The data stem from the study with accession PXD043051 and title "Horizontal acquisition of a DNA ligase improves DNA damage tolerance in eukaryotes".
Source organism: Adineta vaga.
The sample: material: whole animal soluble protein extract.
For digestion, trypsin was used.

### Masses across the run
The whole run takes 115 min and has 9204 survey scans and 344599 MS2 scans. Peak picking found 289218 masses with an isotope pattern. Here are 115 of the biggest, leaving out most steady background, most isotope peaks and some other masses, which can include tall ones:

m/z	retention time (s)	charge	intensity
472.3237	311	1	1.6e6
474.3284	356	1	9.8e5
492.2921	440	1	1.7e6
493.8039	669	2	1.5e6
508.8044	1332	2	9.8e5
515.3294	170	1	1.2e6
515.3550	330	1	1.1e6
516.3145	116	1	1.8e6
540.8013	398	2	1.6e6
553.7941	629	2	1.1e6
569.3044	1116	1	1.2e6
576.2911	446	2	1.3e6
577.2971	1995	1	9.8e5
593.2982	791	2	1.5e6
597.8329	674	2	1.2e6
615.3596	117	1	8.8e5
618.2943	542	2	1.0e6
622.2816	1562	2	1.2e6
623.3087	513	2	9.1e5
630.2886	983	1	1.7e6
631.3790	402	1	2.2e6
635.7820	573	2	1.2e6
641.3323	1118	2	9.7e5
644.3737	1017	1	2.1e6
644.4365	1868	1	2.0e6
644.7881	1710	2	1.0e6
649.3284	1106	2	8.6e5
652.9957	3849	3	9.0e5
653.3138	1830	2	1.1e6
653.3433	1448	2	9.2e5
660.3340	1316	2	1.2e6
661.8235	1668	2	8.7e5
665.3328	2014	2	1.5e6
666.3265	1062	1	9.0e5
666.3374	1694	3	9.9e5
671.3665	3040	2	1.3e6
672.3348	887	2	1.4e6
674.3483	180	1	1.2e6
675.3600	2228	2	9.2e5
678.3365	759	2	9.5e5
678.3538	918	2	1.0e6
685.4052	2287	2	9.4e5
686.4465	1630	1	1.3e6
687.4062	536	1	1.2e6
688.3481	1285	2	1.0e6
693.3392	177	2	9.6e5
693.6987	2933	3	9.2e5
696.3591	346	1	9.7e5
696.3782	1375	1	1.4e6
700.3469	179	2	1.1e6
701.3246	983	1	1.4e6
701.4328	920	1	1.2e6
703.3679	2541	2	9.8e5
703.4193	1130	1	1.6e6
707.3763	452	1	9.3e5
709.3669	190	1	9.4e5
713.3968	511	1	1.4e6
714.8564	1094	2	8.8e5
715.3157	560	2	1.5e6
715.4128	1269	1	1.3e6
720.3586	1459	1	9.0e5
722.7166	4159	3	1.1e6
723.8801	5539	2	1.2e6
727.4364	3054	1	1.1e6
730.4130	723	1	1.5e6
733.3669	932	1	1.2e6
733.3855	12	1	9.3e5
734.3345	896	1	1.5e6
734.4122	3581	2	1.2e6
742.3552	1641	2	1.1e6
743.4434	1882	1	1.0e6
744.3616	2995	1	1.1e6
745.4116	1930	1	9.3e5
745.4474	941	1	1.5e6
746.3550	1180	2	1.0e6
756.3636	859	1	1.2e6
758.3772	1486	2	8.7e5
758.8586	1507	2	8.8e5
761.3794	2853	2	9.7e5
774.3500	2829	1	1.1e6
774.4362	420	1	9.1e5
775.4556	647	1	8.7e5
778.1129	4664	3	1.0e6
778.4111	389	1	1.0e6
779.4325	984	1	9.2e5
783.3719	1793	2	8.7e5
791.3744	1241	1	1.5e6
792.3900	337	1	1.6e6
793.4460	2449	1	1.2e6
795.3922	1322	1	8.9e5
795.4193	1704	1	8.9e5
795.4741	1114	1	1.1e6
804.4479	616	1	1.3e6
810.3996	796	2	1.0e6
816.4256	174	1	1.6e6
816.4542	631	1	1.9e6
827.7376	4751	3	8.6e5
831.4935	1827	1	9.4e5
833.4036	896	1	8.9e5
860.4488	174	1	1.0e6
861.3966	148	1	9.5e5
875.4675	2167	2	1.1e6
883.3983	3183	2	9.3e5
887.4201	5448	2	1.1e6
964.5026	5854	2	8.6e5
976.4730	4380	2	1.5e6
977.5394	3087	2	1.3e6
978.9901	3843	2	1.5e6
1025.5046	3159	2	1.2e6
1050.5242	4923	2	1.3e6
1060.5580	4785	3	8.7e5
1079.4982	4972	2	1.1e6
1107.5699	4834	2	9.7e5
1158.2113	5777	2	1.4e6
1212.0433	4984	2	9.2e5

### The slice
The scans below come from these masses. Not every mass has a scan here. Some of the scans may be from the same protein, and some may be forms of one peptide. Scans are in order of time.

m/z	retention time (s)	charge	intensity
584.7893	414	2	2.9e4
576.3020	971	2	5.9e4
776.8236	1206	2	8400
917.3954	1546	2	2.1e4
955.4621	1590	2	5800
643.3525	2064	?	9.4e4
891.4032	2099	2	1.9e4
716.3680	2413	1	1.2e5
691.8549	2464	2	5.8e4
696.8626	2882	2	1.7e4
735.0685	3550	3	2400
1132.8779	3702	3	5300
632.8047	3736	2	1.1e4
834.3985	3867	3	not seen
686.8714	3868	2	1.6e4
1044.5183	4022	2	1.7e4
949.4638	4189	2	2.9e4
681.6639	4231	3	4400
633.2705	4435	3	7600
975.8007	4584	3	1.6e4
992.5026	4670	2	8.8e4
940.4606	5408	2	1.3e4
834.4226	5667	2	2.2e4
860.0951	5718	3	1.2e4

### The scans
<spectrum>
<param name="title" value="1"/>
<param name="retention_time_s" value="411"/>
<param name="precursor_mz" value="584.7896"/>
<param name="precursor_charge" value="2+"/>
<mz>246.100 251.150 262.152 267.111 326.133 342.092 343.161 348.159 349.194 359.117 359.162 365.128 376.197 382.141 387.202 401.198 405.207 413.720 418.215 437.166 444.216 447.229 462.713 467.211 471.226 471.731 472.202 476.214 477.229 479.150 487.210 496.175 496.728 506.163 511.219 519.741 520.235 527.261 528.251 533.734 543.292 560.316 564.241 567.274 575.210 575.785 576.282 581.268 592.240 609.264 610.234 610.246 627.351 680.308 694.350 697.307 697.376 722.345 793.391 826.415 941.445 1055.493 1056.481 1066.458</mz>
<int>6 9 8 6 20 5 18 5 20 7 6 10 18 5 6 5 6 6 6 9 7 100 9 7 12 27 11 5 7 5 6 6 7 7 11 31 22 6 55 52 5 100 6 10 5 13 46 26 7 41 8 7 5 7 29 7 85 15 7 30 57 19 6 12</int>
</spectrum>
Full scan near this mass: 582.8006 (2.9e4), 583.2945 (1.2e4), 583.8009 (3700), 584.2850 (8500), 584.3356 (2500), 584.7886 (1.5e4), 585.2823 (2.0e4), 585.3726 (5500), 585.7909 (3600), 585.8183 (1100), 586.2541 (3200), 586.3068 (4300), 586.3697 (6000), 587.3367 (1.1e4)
Fragment assignments: 251.15 HI internal | 262.15 y2 | 267.11 EH internal | 326.13 b3-NH3 | 343.16 b3 | 349.19 y6++ | 359.16 y3-NH3 | 376.20 y3 | 405.21 y7-NH3++ | 413.72 y7++ | 447.23 y4 | 462.71 y8-NH3++ | 471.23 y8++ | 472.20 b4 | 519.74 y9-NH3++ | 528.25 y9++ | 543.29 y5-NH3 | 560.32 y5 | 575.79 precursor-H2O++ | 576.28 precursor-NH3++ | 581.27 a5 | 592.24 b5-NH3 | 609.26 b5 | 694.35 a6 | 697.38 y6 | 722.35 b6 | 793.39 b7 | 826.42 y7 | 941.45 y8 | 1055.49 y9
Peptide: LNDEHIANSR
Match confidence: 0.99
Protein: Fatty acid synthase (XAT740_LOCUS42574, A0A815WVP6, Adineta ricciae)

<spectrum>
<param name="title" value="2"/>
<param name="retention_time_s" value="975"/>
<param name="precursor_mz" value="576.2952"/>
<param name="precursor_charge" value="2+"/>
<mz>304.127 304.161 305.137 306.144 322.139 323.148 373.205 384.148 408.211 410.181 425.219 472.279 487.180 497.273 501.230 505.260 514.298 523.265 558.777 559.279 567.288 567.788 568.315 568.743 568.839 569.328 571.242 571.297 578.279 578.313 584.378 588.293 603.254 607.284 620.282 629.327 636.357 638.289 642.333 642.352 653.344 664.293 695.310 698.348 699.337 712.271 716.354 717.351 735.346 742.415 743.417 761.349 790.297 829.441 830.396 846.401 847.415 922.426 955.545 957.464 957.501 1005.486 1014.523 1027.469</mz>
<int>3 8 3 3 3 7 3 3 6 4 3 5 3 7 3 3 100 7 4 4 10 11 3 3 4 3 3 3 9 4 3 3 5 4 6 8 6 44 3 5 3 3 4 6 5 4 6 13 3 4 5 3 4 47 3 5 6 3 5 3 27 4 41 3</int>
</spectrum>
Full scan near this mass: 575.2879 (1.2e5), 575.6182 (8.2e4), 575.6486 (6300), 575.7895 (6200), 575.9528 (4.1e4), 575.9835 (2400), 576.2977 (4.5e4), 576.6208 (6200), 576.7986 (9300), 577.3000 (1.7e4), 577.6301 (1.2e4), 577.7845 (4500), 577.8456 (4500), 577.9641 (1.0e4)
Fragment assignments: 304.16 y2 | 305.14 b3-H2O | 323.15 b3 | 410.18 b4 | 497.27 y4-NH3 | 505.26 b5-H2O | 514.30 y4 | 523.27 b5 | 567.29 precursor-H2O++ | 567.79 precursor-NH3++ | 620.28 b6-H2O | 629.33 y5 | 638.29 b6 | 735.35 b7 | 742.42 y6 | 829.44 y7 | 957.50 y8 | 1014.52 y9
Peptide: HGQSIDPIER
Match confidence: 0.99
Protein: Cleft lip and palate associated transmembrane protein (B2ZF91, Adineta vaga)

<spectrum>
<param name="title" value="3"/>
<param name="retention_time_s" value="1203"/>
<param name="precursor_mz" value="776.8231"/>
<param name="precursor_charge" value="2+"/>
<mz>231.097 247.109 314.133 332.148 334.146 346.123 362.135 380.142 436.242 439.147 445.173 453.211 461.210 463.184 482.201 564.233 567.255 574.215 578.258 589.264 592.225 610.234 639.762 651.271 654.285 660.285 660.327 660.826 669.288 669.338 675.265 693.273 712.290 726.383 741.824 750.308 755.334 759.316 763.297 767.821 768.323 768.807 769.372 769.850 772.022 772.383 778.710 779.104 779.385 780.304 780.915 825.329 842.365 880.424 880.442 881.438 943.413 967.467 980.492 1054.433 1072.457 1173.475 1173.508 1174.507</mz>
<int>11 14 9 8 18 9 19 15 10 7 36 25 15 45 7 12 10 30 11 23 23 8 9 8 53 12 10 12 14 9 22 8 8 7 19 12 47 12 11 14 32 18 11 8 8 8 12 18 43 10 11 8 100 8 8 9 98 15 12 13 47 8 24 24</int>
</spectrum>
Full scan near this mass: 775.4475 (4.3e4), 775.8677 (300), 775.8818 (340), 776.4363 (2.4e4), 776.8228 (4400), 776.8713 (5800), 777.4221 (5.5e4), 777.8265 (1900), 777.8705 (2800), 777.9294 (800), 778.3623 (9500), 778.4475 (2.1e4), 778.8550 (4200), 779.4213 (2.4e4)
Fragment assignments: 231.10 TE internal | 314.13 TET-H2O internal | 332.15 TET internal | 362.14 b3-H2O | 380.14 b3 | 453.21 y3 | 463.18 b4-H2O | 567.26 y4 | 592.23 b5-H2O | 610.23 b5 | 654.29 y5 | 693.27 b6-H2O | 755.33 y6 | 767.82 precursor-H2O++ | 780.30 b7-H2O | 842.37 y7 | 943.41 y8 | 1072.46 y9 | 1173.51 y10 | 1174.51 y10 isotope
Peptide: ESYTETSTSNYDR
Match confidence: 0.99
Protein: Cleft lip and palate associated transmembrane protein (B2ZF91, Adineta vaga)

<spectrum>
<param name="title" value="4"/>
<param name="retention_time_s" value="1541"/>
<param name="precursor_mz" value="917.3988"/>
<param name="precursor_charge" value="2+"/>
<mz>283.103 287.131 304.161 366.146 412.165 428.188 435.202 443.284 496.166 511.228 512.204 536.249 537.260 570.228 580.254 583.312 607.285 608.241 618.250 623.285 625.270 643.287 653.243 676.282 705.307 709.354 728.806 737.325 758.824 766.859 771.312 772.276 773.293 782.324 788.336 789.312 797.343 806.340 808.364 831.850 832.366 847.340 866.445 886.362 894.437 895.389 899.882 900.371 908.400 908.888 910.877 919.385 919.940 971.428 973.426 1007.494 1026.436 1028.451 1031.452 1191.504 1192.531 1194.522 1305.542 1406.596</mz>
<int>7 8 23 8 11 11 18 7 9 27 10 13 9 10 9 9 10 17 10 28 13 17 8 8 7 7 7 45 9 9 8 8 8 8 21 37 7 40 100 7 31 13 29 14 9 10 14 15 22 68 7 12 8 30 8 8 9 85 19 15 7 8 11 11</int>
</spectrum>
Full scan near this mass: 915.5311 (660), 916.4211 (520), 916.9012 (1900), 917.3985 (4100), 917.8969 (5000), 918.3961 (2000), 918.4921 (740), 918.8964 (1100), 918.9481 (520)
Fragment assignments: 283.10 b4-NH3 | 287.13 y2-NH3 | 304.16 y2 | 428.19 b5 | 435.20 y3 | 511.23 b6-H2O | 512.20 b6-NH3 | 536.25 y4 | 623.29 y5 | 625.27 b7-H2O | 643.29 b7 | 737.33 y6 | 758.82 y13-H2O++ | 788.34 b8-H2O | 789.31 b8-NH3 | 806.34 b8 | 808.36 y7 | 831.85 y15++ | 908.40 precursor-H2O++ | 908.89 precursor-NH3++ | 971.43 y8 | 1026.44 b10 | 1028.45 y9 | 1191.50 y10 | 1305.54 y11 | 1406.60 y12
Peptide: GNAGQTNYGYANSTMER
Match confidence: 0.99
Protein: Fatty acid synthase (XAT740_LOCUS42574, A0A815WVP6, Adineta ricciae)

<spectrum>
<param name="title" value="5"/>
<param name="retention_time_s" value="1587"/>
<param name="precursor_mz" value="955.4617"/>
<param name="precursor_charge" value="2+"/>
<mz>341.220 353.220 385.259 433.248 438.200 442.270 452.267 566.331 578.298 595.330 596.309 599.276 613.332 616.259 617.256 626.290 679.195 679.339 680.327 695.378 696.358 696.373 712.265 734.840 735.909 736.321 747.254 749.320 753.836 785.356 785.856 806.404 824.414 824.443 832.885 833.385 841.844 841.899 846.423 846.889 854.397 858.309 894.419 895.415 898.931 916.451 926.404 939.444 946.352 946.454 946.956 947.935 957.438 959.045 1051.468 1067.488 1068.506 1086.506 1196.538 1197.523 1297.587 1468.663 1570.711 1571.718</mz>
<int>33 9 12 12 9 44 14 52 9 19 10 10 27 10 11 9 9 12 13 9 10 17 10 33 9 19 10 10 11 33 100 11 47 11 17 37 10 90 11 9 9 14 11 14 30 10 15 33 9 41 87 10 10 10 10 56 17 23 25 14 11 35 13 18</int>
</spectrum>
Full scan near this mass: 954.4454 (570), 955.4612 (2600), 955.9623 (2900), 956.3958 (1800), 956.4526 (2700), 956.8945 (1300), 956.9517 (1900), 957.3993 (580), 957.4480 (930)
Fragment assignments: 341.22 b3 | 385.26 y3-H2O | 442.27 b4 | 566.33 y4 | 595.33 b6-H2O | 596.31 b6-NH3 | 613.33 b6 | 695.38 y5 | 696.37 b7-H2O | 734.84 y12++ | 785.36 y13++ | 806.40 y6-H2O | 824.41 y6 | 832.89 y14-H2O++ | 833.39 y14-NH3++ | 841.90 y14++ | 939.44 y7 | 946.45 precursor-H2O++ | 946.96 precursor-NH3++ | 1067.49 y8 | 1068.51 b10-H2O | 1086.51 b10 | 1196.54 y9 | 1197.52 b11-H2O | 1297.59 y10 | 1468.66 y12
Peptide: NLLTGNTEQDEEYQKK
Match confidence: 0.99
Protein: Cleft lip and palate associated transmembrane protein (B2ZF91, Adineta vaga)

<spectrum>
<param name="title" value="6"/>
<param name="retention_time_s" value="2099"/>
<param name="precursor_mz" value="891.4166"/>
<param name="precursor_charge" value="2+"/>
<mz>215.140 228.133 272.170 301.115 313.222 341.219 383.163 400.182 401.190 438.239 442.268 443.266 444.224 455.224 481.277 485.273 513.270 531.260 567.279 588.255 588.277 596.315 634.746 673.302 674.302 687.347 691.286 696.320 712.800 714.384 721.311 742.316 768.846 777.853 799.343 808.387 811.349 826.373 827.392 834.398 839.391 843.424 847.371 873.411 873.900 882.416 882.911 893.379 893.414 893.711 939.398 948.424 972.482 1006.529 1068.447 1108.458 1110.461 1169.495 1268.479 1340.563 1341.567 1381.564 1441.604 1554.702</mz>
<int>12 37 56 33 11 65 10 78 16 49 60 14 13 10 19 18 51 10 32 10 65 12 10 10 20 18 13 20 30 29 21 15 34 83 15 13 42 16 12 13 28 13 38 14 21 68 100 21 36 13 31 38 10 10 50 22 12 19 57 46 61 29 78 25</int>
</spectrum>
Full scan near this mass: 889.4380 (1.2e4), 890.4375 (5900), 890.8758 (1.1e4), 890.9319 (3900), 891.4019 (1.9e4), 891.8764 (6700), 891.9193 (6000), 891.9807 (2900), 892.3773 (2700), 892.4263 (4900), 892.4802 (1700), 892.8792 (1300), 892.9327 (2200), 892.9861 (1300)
Relative to scan 5, this peptide measures about 128.09 Da lighter. The peaks in common include scan 5's b3 and b4. Shifted by that mass: that scan's y4 to 438.24 (y3 here), y5 to 567.28 (y4 here), y6 to 696.32 (y5 here), y7 to 811.35 (y6 here), y8 to 939.40 (y7 here).
Fragment assignments: 215.14 LT internal | 228.13 b2 | 313.22 a3 | 341.22 b3 | 438.24 y3 | 442.27 b4 | 481.28 b5-H2O | 567.28 y4 | 596.32 b6-NH3 | 696.32 y5 | 712.80 y12-NH3++ | 714.38 b7 | 721.31 y12++ | 768.85 y13-H2O++ | 777.85 y13++ | 811.35 y6 | 834.40 y14++ | 843.42 b8 | 882.42 precursor-H2O++ | 882.91 precursor-NH3++ | 939.40 y7 | 1068.45 y8 | 1169.50 y9 | 1340.56 y11 | 1341.57 y11 isotope | 1441.60 y12 | 1554.70 y13
Peptide: NLLTGNTEQDEEYQK
Match confidence: 0.99
Protein: Cleft lip and palate associated transmembrane protein (B2ZF91, Adineta vaga)
Probably mixed in: NADVIC(cam)C(cam)TC(cam)VGSGDPR (2+), giving 301.12 b3 | 400.18 b4 | 444.22 y4 | 513.27 b5 | 588.28 y6 | 673.30 b6 | 687.35 y7 | 847.37 y8 | 948.42 y9 | 1108.46 y10 | 1268.48 y11 | 1381.56 y12

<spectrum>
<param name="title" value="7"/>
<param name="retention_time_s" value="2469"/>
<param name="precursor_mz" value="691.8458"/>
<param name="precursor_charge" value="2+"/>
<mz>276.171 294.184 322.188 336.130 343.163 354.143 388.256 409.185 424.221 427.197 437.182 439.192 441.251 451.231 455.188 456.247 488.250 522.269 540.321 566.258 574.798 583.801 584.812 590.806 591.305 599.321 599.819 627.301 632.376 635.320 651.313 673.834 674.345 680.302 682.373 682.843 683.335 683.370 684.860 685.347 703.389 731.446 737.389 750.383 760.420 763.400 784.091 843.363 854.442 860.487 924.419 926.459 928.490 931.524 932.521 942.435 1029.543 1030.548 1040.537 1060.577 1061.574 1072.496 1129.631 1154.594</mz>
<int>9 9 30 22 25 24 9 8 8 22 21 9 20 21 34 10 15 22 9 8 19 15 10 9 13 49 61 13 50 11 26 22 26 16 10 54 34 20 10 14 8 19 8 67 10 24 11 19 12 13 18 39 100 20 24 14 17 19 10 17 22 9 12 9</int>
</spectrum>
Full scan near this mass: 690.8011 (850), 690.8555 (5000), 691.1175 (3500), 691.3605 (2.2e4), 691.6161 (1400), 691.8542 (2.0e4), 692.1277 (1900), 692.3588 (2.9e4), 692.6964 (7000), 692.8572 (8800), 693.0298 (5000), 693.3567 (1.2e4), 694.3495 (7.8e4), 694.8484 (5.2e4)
Fragment assignments: 276.17 y2-H2O | 294.18 y2 | 336.13 b3-H2O | 354.14 b3 | 424.22 y3-NH3 | 427.20 a4 | 437.18 b4-H2O | 441.25 y3 | 455.19 b4 | 488.25 PQYV internal | 540.32 y4 | 574.80 y9-H2O++ | 583.80 y9++ | 635.32 PQYVF internal | 680.30 b6 | 682.84 precursor-H2O++ | 683.34 precursor-NH3++ | 703.39 y5 | 843.36 b7 | 924.42 b8-H2O | 928.49 y7 | 942.44 b8 | 1029.54 y8 | 1030.55 y8 isotope
Peptide: ESHTPQYVFFK
Match confidence: 0.99
Protein: Cleft lip and palate associated transmembrane protein (B2ZF91, Adineta vaga)

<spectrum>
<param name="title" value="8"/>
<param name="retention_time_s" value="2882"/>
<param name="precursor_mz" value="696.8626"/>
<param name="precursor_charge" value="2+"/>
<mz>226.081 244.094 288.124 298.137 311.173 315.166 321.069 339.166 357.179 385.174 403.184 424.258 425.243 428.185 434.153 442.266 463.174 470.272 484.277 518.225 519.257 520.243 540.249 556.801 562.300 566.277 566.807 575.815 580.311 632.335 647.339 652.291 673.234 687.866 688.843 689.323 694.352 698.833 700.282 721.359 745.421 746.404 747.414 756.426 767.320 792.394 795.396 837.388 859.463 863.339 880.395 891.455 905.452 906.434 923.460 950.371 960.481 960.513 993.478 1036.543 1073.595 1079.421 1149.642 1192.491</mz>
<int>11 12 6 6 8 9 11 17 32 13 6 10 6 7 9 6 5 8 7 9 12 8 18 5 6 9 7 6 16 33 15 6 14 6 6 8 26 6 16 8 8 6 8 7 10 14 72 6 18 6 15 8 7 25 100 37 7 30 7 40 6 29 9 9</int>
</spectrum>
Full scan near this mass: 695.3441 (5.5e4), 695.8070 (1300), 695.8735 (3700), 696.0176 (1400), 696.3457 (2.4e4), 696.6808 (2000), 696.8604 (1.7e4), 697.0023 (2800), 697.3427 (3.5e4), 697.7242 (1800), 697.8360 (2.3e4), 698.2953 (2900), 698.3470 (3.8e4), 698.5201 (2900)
Fragment assignments: 226.08 b2-H2O | 244.09 b2 | 339.17 b3-H2O | 357.18 b3 | 520.24 NEIY internal | 562.30 y4-H2O | 566.81 y9-NH3++ | 580.31 y4 | 632.34 y10++ | 687.87 precursor-H2O++ | 694.35 y5 | 795.40 y6 | 905.45 y7-H2O | 906.43 y7-NH3 | 923.46 y7 | 1036.54 y8 | 1149.64 y9
Peptide: ENLLQTNEIYR
Match confidence: 0.99
Protein: Fatty acid synthase (XAT740_LOCUS42574, A0A815WVP6, Adineta ricciae)

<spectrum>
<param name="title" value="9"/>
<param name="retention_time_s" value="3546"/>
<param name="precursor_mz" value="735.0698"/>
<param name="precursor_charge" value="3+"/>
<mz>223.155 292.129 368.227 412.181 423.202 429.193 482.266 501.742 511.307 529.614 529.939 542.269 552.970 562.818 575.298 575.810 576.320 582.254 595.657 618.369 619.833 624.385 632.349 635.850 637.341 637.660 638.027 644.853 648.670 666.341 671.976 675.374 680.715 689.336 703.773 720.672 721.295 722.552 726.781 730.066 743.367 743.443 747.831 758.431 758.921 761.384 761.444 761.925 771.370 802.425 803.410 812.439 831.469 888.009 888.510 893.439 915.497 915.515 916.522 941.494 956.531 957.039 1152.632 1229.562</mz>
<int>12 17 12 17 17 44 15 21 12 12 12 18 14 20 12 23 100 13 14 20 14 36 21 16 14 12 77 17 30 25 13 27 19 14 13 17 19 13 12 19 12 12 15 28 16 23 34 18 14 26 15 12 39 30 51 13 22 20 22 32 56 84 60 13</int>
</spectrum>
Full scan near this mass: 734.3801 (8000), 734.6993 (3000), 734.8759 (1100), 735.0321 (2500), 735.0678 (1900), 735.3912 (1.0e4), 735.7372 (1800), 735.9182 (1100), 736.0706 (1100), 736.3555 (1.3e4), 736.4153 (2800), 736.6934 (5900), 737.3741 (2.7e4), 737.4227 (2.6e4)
Fragment assignments: 292.13 b2 | 423.20 EGHV internal | 429.19 b3 | 511.31 HLFL internal | 542.27 b4 | 576.32 y10++ | 618.37 y5 | 635.85 y11-H2O++ | 638.03 y16+++ | 644.85 y11++ | 680.72 y17+++ | 689.34 b5 | 802.43 b6 | 812.44 y7 | 831.47 y14++ | 888.01 y15++ | 888.51 y15++ isotope | 915.52 b7 | 916.52 b7 isotope | 941.49 y8 | 956.53 y16++ | 957.04 y16++ isotope
Peptide: YQHLFLIHPIEGHVQMLK
Match confidence: 0.99
Protein: Fatty acid synthase (XAT740_LOCUS42574, A0A815WVP6, Adineta ricciae)

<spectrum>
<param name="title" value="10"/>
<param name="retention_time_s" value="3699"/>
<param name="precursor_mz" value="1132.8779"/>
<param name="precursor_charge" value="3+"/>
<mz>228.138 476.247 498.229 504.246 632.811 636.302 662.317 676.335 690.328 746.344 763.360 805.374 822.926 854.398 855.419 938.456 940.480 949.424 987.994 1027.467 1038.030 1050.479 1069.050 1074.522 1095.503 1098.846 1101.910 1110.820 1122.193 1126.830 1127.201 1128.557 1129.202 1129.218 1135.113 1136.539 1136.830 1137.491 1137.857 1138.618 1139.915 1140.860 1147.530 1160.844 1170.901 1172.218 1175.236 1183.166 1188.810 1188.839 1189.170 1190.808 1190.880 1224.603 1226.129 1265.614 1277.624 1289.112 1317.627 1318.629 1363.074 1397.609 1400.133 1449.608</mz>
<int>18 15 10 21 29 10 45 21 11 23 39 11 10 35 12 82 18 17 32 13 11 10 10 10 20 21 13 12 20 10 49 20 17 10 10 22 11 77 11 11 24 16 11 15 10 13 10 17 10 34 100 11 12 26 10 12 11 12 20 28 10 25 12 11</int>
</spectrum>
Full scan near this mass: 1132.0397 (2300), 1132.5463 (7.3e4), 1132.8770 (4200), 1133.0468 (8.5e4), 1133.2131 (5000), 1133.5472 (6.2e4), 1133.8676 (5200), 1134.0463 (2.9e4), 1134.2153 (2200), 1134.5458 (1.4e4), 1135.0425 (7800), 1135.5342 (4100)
Fragment assignments: 228.14 b2 | 476.25 a4 | 504.25 b4 | 632.81 y11++ | 662.32 b6 | 676.34 y12++ | 746.34 b7-NH3 | 763.36 b7 | 854.40 y7 | 938.46 y17++ | 949.42 b9 | 987.99 y18++ | 1050.48 b10 | 1127.20 precursor-NH3+++ | 1224.60 y23++ | 1289.11 y24++ | 1317.63 y25++
Peptide: LNEFGTTGETDSAVVPVAEQSPIEAPSEQHEK
Match confidence: 0.90
Protein: Cleft lip and palate associated transmembrane protein (B2ZF91, Adineta vaga)

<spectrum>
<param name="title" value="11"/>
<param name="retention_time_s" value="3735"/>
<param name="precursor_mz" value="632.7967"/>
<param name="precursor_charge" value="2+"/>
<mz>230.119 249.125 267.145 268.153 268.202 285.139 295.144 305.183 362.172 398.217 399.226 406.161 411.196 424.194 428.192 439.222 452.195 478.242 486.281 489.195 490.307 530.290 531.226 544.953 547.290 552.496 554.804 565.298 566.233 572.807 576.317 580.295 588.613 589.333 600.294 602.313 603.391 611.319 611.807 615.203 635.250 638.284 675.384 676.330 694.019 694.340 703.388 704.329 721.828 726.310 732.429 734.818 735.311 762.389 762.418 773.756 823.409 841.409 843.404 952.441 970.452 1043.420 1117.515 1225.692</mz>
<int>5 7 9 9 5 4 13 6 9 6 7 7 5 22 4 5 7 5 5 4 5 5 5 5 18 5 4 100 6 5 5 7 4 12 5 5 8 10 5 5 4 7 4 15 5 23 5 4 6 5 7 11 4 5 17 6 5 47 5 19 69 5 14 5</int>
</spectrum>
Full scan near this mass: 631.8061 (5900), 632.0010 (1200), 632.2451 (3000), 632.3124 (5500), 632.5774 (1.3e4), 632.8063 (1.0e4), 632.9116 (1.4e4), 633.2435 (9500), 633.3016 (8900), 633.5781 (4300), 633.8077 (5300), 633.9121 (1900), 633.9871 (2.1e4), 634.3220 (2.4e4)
Fragment assignments: 295.14 b2 | 305.18 y3 | 362.17 PYT internal | 406.16 EFE internal | 547.29 y5-H2O | 565.30 y5 | 676.33 y6-H2O | 694.34 y6 | 841.41 y7 | 952.44 y8-H2O | 970.45 y8 | 1117.52 y9
Peptide: FFEFEPYTGK
Match confidence: 0.99
Protein: Cleft lip and palate associated transmembrane protein (B2ZF91, Adineta vaga)

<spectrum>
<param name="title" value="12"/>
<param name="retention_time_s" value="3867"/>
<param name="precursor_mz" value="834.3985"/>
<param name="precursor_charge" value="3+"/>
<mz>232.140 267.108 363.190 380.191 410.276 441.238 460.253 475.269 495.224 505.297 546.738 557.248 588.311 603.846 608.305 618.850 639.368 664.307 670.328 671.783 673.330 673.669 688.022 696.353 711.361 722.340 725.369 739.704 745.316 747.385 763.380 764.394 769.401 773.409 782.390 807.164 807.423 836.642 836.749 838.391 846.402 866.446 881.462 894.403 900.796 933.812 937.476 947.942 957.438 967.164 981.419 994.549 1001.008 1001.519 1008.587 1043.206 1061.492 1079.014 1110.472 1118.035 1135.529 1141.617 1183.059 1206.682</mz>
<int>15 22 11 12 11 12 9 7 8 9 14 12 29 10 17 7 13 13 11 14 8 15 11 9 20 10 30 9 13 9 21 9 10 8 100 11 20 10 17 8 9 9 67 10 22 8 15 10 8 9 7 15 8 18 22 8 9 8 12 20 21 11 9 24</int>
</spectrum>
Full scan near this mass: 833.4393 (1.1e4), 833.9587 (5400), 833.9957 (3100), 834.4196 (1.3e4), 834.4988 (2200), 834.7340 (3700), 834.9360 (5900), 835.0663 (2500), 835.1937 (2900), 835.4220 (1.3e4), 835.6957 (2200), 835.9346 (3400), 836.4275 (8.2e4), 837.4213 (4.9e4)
Fragment assignments: 232.14 y2 | 267.11 b2 | 363.19 y6++ | 380.19 b3 | 441.24 y8++ | 460.25 y4 | 495.22 b4 | 546.74 b10-H2O++ | 588.31 y5 | 608.31 b5 | 671.78 b12-H2O++ | 696.35 y12++ | 722.34 b6 | 725.37 y6 | 745.32 b13-H2O++ | 764.39 y7-H2O | 782.39 y7 | 881.46 y8 | 894.40 b8 | 957.44 b17++ | 981.42 b9 | 994.55 y9 | 1061.49 y19++ | 1110.47 b10 | 1118.04 y20++ | 1135.53 b20++ | 1141.62 y10
Peptide: HEIDLNDGSEYSFIVGHQIDGR
Match confidence: 0.99
Protein: Fatty acid synthase (XAT740_LOCUS42574, A0A815WVP6, Adineta ricciae)

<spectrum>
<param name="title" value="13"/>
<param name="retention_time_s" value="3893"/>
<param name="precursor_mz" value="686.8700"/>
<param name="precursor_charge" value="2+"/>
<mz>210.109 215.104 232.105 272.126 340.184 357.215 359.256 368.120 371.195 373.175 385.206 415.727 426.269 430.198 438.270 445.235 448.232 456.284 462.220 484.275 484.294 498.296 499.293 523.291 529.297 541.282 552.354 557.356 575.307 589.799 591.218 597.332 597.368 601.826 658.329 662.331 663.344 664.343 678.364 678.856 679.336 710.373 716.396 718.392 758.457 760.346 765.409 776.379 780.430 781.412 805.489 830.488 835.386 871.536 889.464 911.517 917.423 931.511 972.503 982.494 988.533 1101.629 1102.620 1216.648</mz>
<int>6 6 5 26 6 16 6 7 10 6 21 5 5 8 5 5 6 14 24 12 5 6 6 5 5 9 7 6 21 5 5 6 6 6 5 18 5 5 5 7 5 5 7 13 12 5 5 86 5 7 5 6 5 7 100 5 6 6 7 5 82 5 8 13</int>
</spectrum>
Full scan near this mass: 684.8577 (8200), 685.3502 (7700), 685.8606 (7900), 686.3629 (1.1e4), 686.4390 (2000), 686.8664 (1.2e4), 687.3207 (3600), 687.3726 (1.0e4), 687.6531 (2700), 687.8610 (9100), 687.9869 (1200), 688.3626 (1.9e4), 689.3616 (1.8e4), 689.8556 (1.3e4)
Fragment assignments: 215.10 VD internal | 272.13 b3 | 357.22 a4 | 373.18 y3-H2O | 385.21 b4 | 445.24 y8++ | 456.28 a5 | 462.22 y4 | 484.28 b5 | 575.31 y5 | 597.37 b6 | 662.33 y6 | 678.36 precursor-NH3++ | 776.38 y7 | 780.43 b8-H2O | 781.41 b8-NH3 | 889.46 y8 | 911.52 b9 | 988.53 y9 | 1101.63 y10 | 1216.65 y11
Peptide: GVDIVLNSLAEDK
Match confidence: 0.99
Protein: Fatty acid synthase (XAT740_LOCUS42574, A0A815WVP6, Adineta ricciae)

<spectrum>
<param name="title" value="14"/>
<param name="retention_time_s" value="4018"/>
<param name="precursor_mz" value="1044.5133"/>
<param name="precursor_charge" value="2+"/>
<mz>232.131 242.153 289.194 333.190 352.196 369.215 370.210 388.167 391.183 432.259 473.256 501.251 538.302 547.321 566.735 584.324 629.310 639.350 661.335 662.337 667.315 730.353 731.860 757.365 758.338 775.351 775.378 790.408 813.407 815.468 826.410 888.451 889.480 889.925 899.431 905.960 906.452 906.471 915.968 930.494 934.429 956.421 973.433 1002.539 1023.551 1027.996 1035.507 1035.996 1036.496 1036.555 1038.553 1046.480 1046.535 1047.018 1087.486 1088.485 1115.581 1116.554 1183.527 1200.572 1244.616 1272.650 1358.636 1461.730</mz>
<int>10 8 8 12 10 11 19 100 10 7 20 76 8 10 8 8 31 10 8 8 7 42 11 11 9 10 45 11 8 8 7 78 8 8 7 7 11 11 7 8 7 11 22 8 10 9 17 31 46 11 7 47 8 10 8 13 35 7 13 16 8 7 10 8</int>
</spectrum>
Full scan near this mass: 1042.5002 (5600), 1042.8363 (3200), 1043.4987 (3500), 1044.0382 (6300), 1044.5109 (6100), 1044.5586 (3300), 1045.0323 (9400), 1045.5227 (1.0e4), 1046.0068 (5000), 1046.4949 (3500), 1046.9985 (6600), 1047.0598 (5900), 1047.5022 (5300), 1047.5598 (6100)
Fragment assignments: 333.19 y2 | 370.21 QIQ internal | 388.17 b3 | 432.26 y3 | 473.26 a4 | 501.25 b4 | 629.31 b5 | 730.35 b6 | 905.96 y15-H2O++ | 906.45 y15-NH3++ | 956.42 b8-NH3 | 973.43 b8 | 1035.51 precursor-H2O++ | 1036.00 precursor-NH3++ | 1036.50 precursor-NH3++ isotope | 1087.49 b9 | 1115.58 y9
Peptide: C(cam)VQIQTGE(cam)NVLNENVWK
Match confidence: 0.55
Alternative assignments: C(cam)VQIQTGE(cam)NLVNENVWK 0.10
Protein: Fatty acid synthase (XAT740_LOCUS42574, A0A815WVP6, Adineta ricciae), if the peptide is right

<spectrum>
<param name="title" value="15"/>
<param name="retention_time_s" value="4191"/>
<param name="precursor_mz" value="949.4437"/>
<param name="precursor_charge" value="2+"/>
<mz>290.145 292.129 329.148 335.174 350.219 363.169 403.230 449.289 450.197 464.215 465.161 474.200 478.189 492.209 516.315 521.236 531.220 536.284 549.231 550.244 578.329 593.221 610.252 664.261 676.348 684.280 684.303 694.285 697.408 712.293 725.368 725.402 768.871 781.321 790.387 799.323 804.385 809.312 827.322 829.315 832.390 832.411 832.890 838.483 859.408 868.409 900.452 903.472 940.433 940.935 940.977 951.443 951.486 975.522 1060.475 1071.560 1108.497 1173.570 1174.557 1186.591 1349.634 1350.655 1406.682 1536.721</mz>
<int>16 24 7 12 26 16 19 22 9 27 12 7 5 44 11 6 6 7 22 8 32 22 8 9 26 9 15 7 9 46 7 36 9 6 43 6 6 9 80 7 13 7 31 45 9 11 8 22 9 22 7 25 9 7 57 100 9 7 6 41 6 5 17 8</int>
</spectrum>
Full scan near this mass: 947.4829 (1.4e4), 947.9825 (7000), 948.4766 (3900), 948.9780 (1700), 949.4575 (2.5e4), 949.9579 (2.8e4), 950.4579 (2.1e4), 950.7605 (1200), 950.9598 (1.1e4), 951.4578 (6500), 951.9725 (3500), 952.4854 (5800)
Fragment assignments: 290.15 y2 | 292.13 b3 | 329.15 AGAE internal | 335.17 a4 | 363.17 b4 | 403.23 y3 | 464.22 a5 | 465.16 EGYD internal | 474.20 b5-H2O | 492.21 b5 | 516.32 y4 | 521.24 a6 | 531.22 b6-H2O | 536.28 y9++ | 549.23 b6 | 676.35 y5 | 684.30 a7 | 694.29 b7-H2O | 712.29 b7 | 790.39 y6 | 799.32 a8 | 809.31 b8-H2O | 827.32 b8 | 832.39 y15++ | 903.47 y7 | 940.43 precursor-H2O++ | 940.94 precursor-NH3++ | 1071.56 y9 | 1108.50 b11 | 1186.59 y10 | 1406.68 y12
Peptide: YAGAEGYDPALNC(cam)LLDR
Match confidence: 0.99
Protein: Serine aminopeptidase S33 domain-containing protein (EDS130_LOCUS38715, A0A816FTV3, Adineta ricciae)

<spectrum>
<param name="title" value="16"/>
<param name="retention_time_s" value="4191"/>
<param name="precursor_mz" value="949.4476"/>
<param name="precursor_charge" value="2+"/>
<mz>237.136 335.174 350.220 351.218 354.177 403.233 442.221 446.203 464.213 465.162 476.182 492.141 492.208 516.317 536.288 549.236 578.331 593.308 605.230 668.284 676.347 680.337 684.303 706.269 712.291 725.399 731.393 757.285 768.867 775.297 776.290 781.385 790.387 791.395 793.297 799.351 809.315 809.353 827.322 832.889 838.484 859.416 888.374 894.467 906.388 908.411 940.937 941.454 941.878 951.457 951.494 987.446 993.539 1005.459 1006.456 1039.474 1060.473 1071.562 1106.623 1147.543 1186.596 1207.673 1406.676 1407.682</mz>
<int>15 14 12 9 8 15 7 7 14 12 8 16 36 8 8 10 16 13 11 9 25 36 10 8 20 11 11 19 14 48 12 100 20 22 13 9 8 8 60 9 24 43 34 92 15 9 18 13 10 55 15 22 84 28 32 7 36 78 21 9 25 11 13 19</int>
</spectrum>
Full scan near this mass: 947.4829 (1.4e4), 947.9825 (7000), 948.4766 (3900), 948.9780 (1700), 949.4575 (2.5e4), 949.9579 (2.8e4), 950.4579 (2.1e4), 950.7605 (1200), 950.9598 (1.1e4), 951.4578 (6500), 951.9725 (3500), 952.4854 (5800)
Same precursor as scan 15 and at about the same time. Recurring here: scan 15's y3, y4, y5, y6, y9, y9++, y10 and y12.
Fragment assignments: 403.23 y3 | 464.21 a5 | 465.16 EGYD internal | 492.21 b5 | 516.32 y4 | 536.29 y9++ | 549.24 b6 | 676.35 y5 | 684.30 a7 | 712.29 b7 | 790.39 y6 | 809.32 b8-H2O | 827.32 b8 | 940.94 precursor-NH3++ | 1071.56 y9 | 1186.60 y10 | 1406.68 y12 | 1407.68 y12 isotope
Peptide: YAGAEGYDPALNC(cam)LLDR
Match confidence: 0.99
Protein: Serine aminopeptidase S33 domain-containing protein (EDS130_LOCUS38715, A0A816FTV3, Adineta ricciae)
Probably mixed in: ISDC(cam)ESTIVITSDFGVR (2+), giving 476.18 b4 | 593.31 y5 | 680.34 y6 | 781.39 y7 | 894.47 y8 | 906.39 b8 | 993.54 y9 | 1005.46 b9 | 1106.62 y10 | 1207.67 y11

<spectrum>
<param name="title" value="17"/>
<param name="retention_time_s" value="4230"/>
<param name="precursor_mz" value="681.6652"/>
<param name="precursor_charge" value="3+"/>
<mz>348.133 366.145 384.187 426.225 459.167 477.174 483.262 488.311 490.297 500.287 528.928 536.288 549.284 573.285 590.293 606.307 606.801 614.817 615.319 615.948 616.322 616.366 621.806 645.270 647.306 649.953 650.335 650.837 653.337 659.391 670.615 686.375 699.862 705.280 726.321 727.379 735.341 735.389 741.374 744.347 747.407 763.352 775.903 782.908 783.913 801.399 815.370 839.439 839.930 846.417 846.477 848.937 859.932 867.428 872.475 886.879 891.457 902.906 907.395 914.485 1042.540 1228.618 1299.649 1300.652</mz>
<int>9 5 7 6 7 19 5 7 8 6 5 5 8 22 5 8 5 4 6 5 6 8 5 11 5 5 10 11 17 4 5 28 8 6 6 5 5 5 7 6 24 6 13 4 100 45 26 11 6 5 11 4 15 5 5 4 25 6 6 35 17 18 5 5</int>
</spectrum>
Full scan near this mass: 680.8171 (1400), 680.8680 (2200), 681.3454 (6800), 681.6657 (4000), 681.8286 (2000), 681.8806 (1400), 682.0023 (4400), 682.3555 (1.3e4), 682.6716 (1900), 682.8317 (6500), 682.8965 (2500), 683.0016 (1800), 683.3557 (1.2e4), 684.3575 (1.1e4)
Fragment assignments: 384.19 SQPA internal | 426.23 y4 | 459.17 b4-H2O | 477.17 b4 | 573.29 y5 | 606.31 y10-NH3++ | 614.82 y10++ | 615.32 y10++ isotope | 645.27 b6 | 650.34 y11++ | 650.84 y11++ isotope | 653.34 PAVAWQ internal | 686.38 y6 | 699.86 y12++ | 726.32 b7-H2O | 735.39 y13++ | 744.35 b7 | 783.91 y14++ | 801.40 y7 | 815.37 b8 | 839.44 y15-NH3++ | 891.46 y16++ | 914.49 y8 | 1042.54 y9 | 1228.62 y10 | 1299.65 y11 | 1300.65 y11 isotope
Peptide: TC(cam)SQPAVAWQLDLFGHGR
Match confidence: 0.99
Protein: Alpha-mannosidase (EDS130_LOCUS2606, A0A813PWF8, Adineta ricciae)

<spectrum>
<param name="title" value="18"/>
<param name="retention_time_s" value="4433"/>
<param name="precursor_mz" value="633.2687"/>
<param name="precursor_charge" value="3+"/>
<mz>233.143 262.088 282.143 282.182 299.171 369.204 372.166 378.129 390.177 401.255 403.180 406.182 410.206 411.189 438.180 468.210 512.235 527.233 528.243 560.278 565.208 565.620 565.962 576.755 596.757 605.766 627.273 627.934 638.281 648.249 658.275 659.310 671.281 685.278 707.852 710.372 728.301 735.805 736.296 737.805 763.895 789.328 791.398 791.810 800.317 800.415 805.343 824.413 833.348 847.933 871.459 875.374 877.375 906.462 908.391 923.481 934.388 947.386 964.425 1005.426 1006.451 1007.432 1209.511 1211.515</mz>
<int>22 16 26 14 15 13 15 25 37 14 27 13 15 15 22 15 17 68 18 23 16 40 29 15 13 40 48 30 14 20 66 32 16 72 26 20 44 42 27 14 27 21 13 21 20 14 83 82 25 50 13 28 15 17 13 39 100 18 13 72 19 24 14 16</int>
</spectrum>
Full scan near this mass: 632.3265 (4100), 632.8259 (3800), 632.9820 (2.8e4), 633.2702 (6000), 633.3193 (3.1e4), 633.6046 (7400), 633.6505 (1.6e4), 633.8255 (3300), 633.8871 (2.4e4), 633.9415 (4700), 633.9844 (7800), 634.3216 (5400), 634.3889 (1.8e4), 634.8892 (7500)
Fragment assignments: no ion series assigned
Peptide: no confident match

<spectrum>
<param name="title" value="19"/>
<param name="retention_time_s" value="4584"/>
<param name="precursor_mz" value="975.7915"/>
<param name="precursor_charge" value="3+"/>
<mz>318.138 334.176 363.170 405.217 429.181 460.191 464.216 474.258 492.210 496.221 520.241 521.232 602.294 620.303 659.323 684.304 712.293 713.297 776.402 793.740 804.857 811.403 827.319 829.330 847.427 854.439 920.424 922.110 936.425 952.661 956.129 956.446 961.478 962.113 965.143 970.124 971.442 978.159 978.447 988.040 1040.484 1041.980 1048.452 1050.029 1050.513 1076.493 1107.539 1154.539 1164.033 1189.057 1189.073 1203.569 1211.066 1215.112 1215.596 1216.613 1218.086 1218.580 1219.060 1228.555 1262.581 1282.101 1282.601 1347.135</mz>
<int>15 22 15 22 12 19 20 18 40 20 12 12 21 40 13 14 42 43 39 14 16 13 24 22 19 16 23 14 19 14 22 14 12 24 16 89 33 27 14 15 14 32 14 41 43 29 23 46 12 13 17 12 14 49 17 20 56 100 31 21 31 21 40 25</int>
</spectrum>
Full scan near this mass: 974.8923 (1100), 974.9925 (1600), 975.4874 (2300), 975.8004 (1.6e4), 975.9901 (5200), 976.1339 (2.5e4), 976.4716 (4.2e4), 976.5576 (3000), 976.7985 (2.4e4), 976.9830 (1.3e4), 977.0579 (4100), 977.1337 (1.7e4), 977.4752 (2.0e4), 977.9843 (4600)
Fragment assignments: 363.17 b4 | 464.22 a5 | 492.21 b5 | 659.32 y11++ | 684.30 a7 | 712.29 b7 | 827.32 b8 | 970.12 precursor-NH3+++ | 1040.48 b19++ | 1050.03 y18++ | 1107.54 y19++ | 1154.54 b21++ | 1189.07 y20++ | 1282.10 y22++ | 1282.60 y22++ isotope
Peptide: YAGAEGYDPALNC(cam)LLD(me)RDAIDDQLDK
Match confidence: 0.10
Alternative assignments: YAGAEGYDPALNC(cam)LLDRD(me)AIDDQLDK 0.10; YAGAEGYDPALNC(cam)LLDR(me)DAIDDQLDK 0.05
Protein: Serine aminopeptidase S33 domain-containing protein (EDS130_LOCUS38715, A0A816FTV3, Adineta ricciae), if the peptide is right

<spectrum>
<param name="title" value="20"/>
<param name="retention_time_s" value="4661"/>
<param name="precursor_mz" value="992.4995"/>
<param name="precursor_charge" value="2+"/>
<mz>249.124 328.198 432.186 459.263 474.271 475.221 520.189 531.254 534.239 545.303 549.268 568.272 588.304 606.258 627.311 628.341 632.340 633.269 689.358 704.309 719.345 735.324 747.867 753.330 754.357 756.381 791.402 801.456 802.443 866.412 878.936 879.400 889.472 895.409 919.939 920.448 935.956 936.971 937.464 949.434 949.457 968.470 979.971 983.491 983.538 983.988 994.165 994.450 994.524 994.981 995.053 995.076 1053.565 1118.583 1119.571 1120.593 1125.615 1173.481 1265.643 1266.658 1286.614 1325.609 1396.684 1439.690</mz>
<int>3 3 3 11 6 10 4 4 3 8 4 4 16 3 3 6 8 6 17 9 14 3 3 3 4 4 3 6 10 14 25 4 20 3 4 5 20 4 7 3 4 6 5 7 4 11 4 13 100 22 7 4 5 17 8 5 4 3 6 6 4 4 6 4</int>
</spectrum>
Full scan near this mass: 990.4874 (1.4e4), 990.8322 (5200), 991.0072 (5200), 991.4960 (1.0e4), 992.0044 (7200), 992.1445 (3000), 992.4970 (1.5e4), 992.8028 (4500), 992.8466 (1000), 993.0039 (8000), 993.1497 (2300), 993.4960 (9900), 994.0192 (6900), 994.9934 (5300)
Fragment assignments: 328.20 y3-H2O | 459.26 b4 | 474.27 y4 | 475.22 PTFE internal | 545.30 y5 | 588.30 b5 | 606.26 PTFEM internal | 632.34 y6 | 689.36 y7 | 719.35 b6 | 753.33 PTFEMF internal | 754.36 y14-H2O++ | 802.44 y8 | 866.41 b7 | 889.47 y9 | 935.96 y17++ | 949.46 b8-H2O | 983.49 precursor-H2O++ | 983.99 precursor-NH3++ | 1118.58 y11 | 1265.64 y12 | 1396.68 y13 | 1439.69 b13
Peptide: IPTFEMFTQSLGSAQQAK
Match confidence: 0.99
Protein: Fatty acid synthase (XAT740_LOCUS42574, A0A815WVP6, Adineta ricciae)

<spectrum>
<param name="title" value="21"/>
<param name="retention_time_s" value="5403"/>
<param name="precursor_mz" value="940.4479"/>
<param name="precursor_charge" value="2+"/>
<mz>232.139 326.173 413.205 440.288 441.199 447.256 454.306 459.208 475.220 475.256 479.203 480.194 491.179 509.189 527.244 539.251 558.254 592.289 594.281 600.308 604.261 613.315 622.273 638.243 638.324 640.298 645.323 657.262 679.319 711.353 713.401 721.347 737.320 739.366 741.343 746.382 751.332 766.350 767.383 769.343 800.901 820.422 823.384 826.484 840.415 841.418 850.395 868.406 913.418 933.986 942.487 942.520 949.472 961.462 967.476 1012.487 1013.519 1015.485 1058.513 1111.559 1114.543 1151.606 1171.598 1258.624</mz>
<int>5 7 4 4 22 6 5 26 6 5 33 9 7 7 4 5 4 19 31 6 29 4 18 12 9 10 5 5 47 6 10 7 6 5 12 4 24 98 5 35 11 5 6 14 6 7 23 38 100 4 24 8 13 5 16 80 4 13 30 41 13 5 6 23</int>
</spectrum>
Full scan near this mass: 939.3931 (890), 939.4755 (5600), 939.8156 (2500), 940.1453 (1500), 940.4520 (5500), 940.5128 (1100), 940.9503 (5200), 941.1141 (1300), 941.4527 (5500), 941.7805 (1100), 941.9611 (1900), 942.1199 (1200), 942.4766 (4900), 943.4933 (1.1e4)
Fragment assignments: 232.14 y2 | 326.17 b3-H2O | 441.20 b4-H2O | 459.21 b4 | 479.20 y4 | 539.25 LDYF internal | 592.29 y5 | 604.26 b5-H2O | 622.27 b5 | 679.32 y6 | 711.35 y12++ | 741.34 a6 | 751.33 b6-H2O | 766.35 y7 | 769.34 b6 | 840.42 a7 | 850.40 b7-H2O | 868.41 b7 | 913.42 y8 | 949.47 b8-H2O | 967.48 b8 | 1012.49 y9 | 1111.56 y10 | 1114.54 b9 | 1258.62 y11
Peptide: ETLDYFVVFSSISC(cam)GR
Match confidence: 0.99
Protein: Fatty acid synthase (XAT740_LOCUS42574, A0A815WVP6, Adineta ricciae)

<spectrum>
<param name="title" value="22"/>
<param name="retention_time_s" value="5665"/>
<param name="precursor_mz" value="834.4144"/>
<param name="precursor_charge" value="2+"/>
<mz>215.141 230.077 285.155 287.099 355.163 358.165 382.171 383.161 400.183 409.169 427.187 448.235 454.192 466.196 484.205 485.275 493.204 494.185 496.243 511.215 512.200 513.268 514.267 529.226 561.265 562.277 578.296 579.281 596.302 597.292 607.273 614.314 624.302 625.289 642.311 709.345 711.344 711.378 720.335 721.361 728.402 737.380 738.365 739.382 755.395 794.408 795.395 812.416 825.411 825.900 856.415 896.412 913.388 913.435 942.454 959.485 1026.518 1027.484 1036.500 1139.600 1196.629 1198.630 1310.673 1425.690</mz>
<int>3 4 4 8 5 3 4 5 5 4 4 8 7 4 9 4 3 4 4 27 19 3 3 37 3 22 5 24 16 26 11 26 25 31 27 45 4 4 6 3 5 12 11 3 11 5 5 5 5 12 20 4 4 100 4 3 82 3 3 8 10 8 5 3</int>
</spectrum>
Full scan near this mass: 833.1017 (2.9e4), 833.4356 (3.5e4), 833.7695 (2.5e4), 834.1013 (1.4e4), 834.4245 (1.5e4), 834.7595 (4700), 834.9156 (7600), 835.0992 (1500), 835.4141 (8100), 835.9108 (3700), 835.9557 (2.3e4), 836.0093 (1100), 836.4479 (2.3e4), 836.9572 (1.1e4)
Fragment assignments: 215.14 a2 | 230.08 DN internal | 285.16 NGI internal | 287.10 DNG internal | 358.17 b3 | 400.18 IDNG internal | 448.24 y3 | 454.19 b4-H2O | 511.22 b5-H2O | 512.20 b5-NH3 | 529.23 b5 | 562.28 y4 | 614.31 a6 | 624.30 b6-H2O | 625.29 b6-NH3 | 642.31 b6 | 709.35 y5 | 737.38 b7-H2O | 738.37 b7-NH3 | 755.40 b7 | 794.41 b8-H2O | 795.40 b8-NH3 | 812.42 b8 | 825.41 precursor-H2O++ | 825.90 precursor-NH3++ | 856.42 y6 | 896.41 y7-NH3 | 913.44 y7 | 942.45 b9-NH3 | 959.49 b9 | 1026.52 y8 | 1139.60 y9 | 1196.63 y10 | 1310.67 y11 | 1425.69 y12
Peptide: Q(deam)IDNGILGFFNC(cam)LR
Match confidence: 0.55
Alternative assignments: Q(deam)LDNGILGFFNC(cam)LR 0.25
Protein: Fatty acid synthase (XAT740_LOCUS42574, A0A815WVP6, Adineta ricciae)

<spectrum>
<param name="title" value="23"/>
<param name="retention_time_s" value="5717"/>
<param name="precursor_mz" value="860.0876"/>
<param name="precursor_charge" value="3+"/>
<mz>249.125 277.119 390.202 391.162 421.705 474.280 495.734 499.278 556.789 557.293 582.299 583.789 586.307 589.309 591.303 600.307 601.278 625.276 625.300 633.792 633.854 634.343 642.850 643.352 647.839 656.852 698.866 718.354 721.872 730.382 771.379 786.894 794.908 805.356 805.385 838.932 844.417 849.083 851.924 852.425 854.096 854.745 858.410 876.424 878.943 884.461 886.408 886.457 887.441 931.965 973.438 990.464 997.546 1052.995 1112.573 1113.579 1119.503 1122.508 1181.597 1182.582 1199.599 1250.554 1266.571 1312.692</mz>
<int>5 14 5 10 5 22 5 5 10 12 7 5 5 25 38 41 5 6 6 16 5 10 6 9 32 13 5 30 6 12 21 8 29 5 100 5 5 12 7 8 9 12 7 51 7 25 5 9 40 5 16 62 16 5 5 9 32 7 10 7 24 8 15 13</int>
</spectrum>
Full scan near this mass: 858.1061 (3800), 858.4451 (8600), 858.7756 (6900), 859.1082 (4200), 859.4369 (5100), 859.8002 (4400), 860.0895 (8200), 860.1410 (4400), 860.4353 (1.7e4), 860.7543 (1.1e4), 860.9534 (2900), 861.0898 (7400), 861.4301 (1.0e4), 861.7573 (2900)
Fragment assignments: 249.13 TF internal | 277.12 FE internal | 390.20 LFE internal | 391.16 FEN internal | 474.28 y3 | 495.73 y8++ | 499.28 b9++ | 556.79 b10++ | 557.29 b10++ isotope | 589.31 y4 | 591.30 b11-H2O++ | 600.31 b11++ | 601.28 b5 | 625.28 y10-NH3++ | 633.79 y10++ | 647.84 b12-H2O++ | 656.85 b12++ | 718.35 y5 | 721.87 b13-NH3++ | 730.38 b13++ | 771.38 b7 | 794.91 b14++ | 805.39 y6 | 851.92 b15++ | 852.43 b15++ isotope | 854.10 precursor-H2O+++ | 858.41 y7-H2O | 876.42 y7 | 884.46 b8 | 887.44 b16++ | 973.44 y8-NH3 | 990.46 y8 | 997.55 b9 | 1053.00 b19++ | 1112.57 b10 | 1119.50 y9 | 1181.60 b11-H2O | 1182.58 b11-NH3 | 1199.60 b11 | 1266.57 y10 | 1312.69 b12
Peptide: NTTFHGILLDSLFENASEDWLR
Match confidence: 0.95
Protein: Fatty acid synthase (XAT740_LOCUS42574, A0A815WVP6, Adineta ricciae)

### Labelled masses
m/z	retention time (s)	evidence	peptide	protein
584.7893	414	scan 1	LNDEHIANSR	Fatty acid synthase (A0A815WVP6)
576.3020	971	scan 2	HGQSIDPIER	Cleft lip and palate associated transmembrane protein (B2ZF91)
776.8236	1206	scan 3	ESYTETSTSNYDR	Cleft lip and palate associated transmembrane protein (B2ZF91)
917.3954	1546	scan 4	GNAGQTNYGYANSTMER	Fatty acid synthase (A0A815WVP6)
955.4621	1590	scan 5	NLLTGNTEQDEEYQKK	Cleft lip and palate associated transmembrane protein (B2ZF91)
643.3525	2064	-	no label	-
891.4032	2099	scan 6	NLLTGNTEQDEEYQK	Cleft lip and palate associated transmembrane protein (B2ZF91)
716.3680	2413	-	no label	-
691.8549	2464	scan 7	ESHTPQYVFFK	Cleft lip and palate associated transmembrane protein (B2ZF91)
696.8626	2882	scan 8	ENLLQTNEIYR	Fatty acid synthase (A0A815WVP6)
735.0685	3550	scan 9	YQHLFLIHPIEGHVQMLK	Fatty acid synthase (A0A815WVP6)
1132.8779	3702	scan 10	LNEFGTTGETDSAVVPVAEQSPIEAPSEQHEK	Cleft lip and palate associated transmembrane protein (B2ZF91)
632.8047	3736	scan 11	FFEFEPYTGK	Cleft lip and palate associated transmembrane protein (B2ZF91)
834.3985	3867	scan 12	HEIDLNDGSEYSFIVGHQIDGR	Fatty acid synthase (A0A815WVP6)
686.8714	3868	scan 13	GVDIVLNSLAEDK	Fatty acid synthase (A0A815WVP6)
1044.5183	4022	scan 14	C(cam)VQIQTGE(cam)NVLNENVWK (uncertain)	Fatty acid synthase (A0A815WVP6), if the peptide is right
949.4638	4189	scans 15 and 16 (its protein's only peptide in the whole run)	YAGAEGYDPALNC(cam)LLDR	Serine aminopeptidase S33 domain-containing protein (A0A816FTV3) (rests on one peptide)
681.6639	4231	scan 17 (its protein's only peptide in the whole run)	TC(cam)SQPAVAWQLDLFGHGR	Alpha-mannosidase (A0A813PWF8) (rests on one peptide)
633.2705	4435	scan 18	no label	-
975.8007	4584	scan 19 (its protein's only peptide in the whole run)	YAGAEGYDPALNC(cam)LLD(me)RDAIDDQLDK (only a guess)	Serine aminopeptidase S33 domain-containing protein (A0A816FTV3), if the peptide is right (rests on one peptide)
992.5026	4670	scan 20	IPTFEMFTQSLGSAQQAK	Fatty acid synthase (A0A815WVP6)
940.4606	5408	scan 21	ETLDYFVVFSSISC(cam)GR	Fatty acid synthase (A0A815WVP6)
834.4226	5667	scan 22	Q(deam)IDNGILGFFNC(cam)LR (I or L uncertain)	Fatty acid synthase (A0A815WVP6)
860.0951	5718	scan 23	NTTFHGILLDSLFENASEDWLR	Fatty acid synthase (A0A815WVP6)

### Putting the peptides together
- Scans 1, 4, 8, 9, 12, 13, 20, 21, 22 and 23: 10 peptides of Fatty acid synthase (XAT740_LOCUS42574, A0A815WVP6, Adineta ricciae). These scans cover residues 871-910, 1007-1017, 1325-1338, 1588-1597, 1613-1625, 1661-1682, 1875-1907 and 2102-2119 of its 2358 residues. Scan 14 may belong here too.
- Scans 2, 3, 5, 6, 7, 10 and 11: 7 peptides of Cleft lip and palate associated transmembrane protein (B2ZF91, Adineta vaga). These scans cover residues 169-189, 206-221, 260-269, 455-467 and 589-620 of its 622 residues.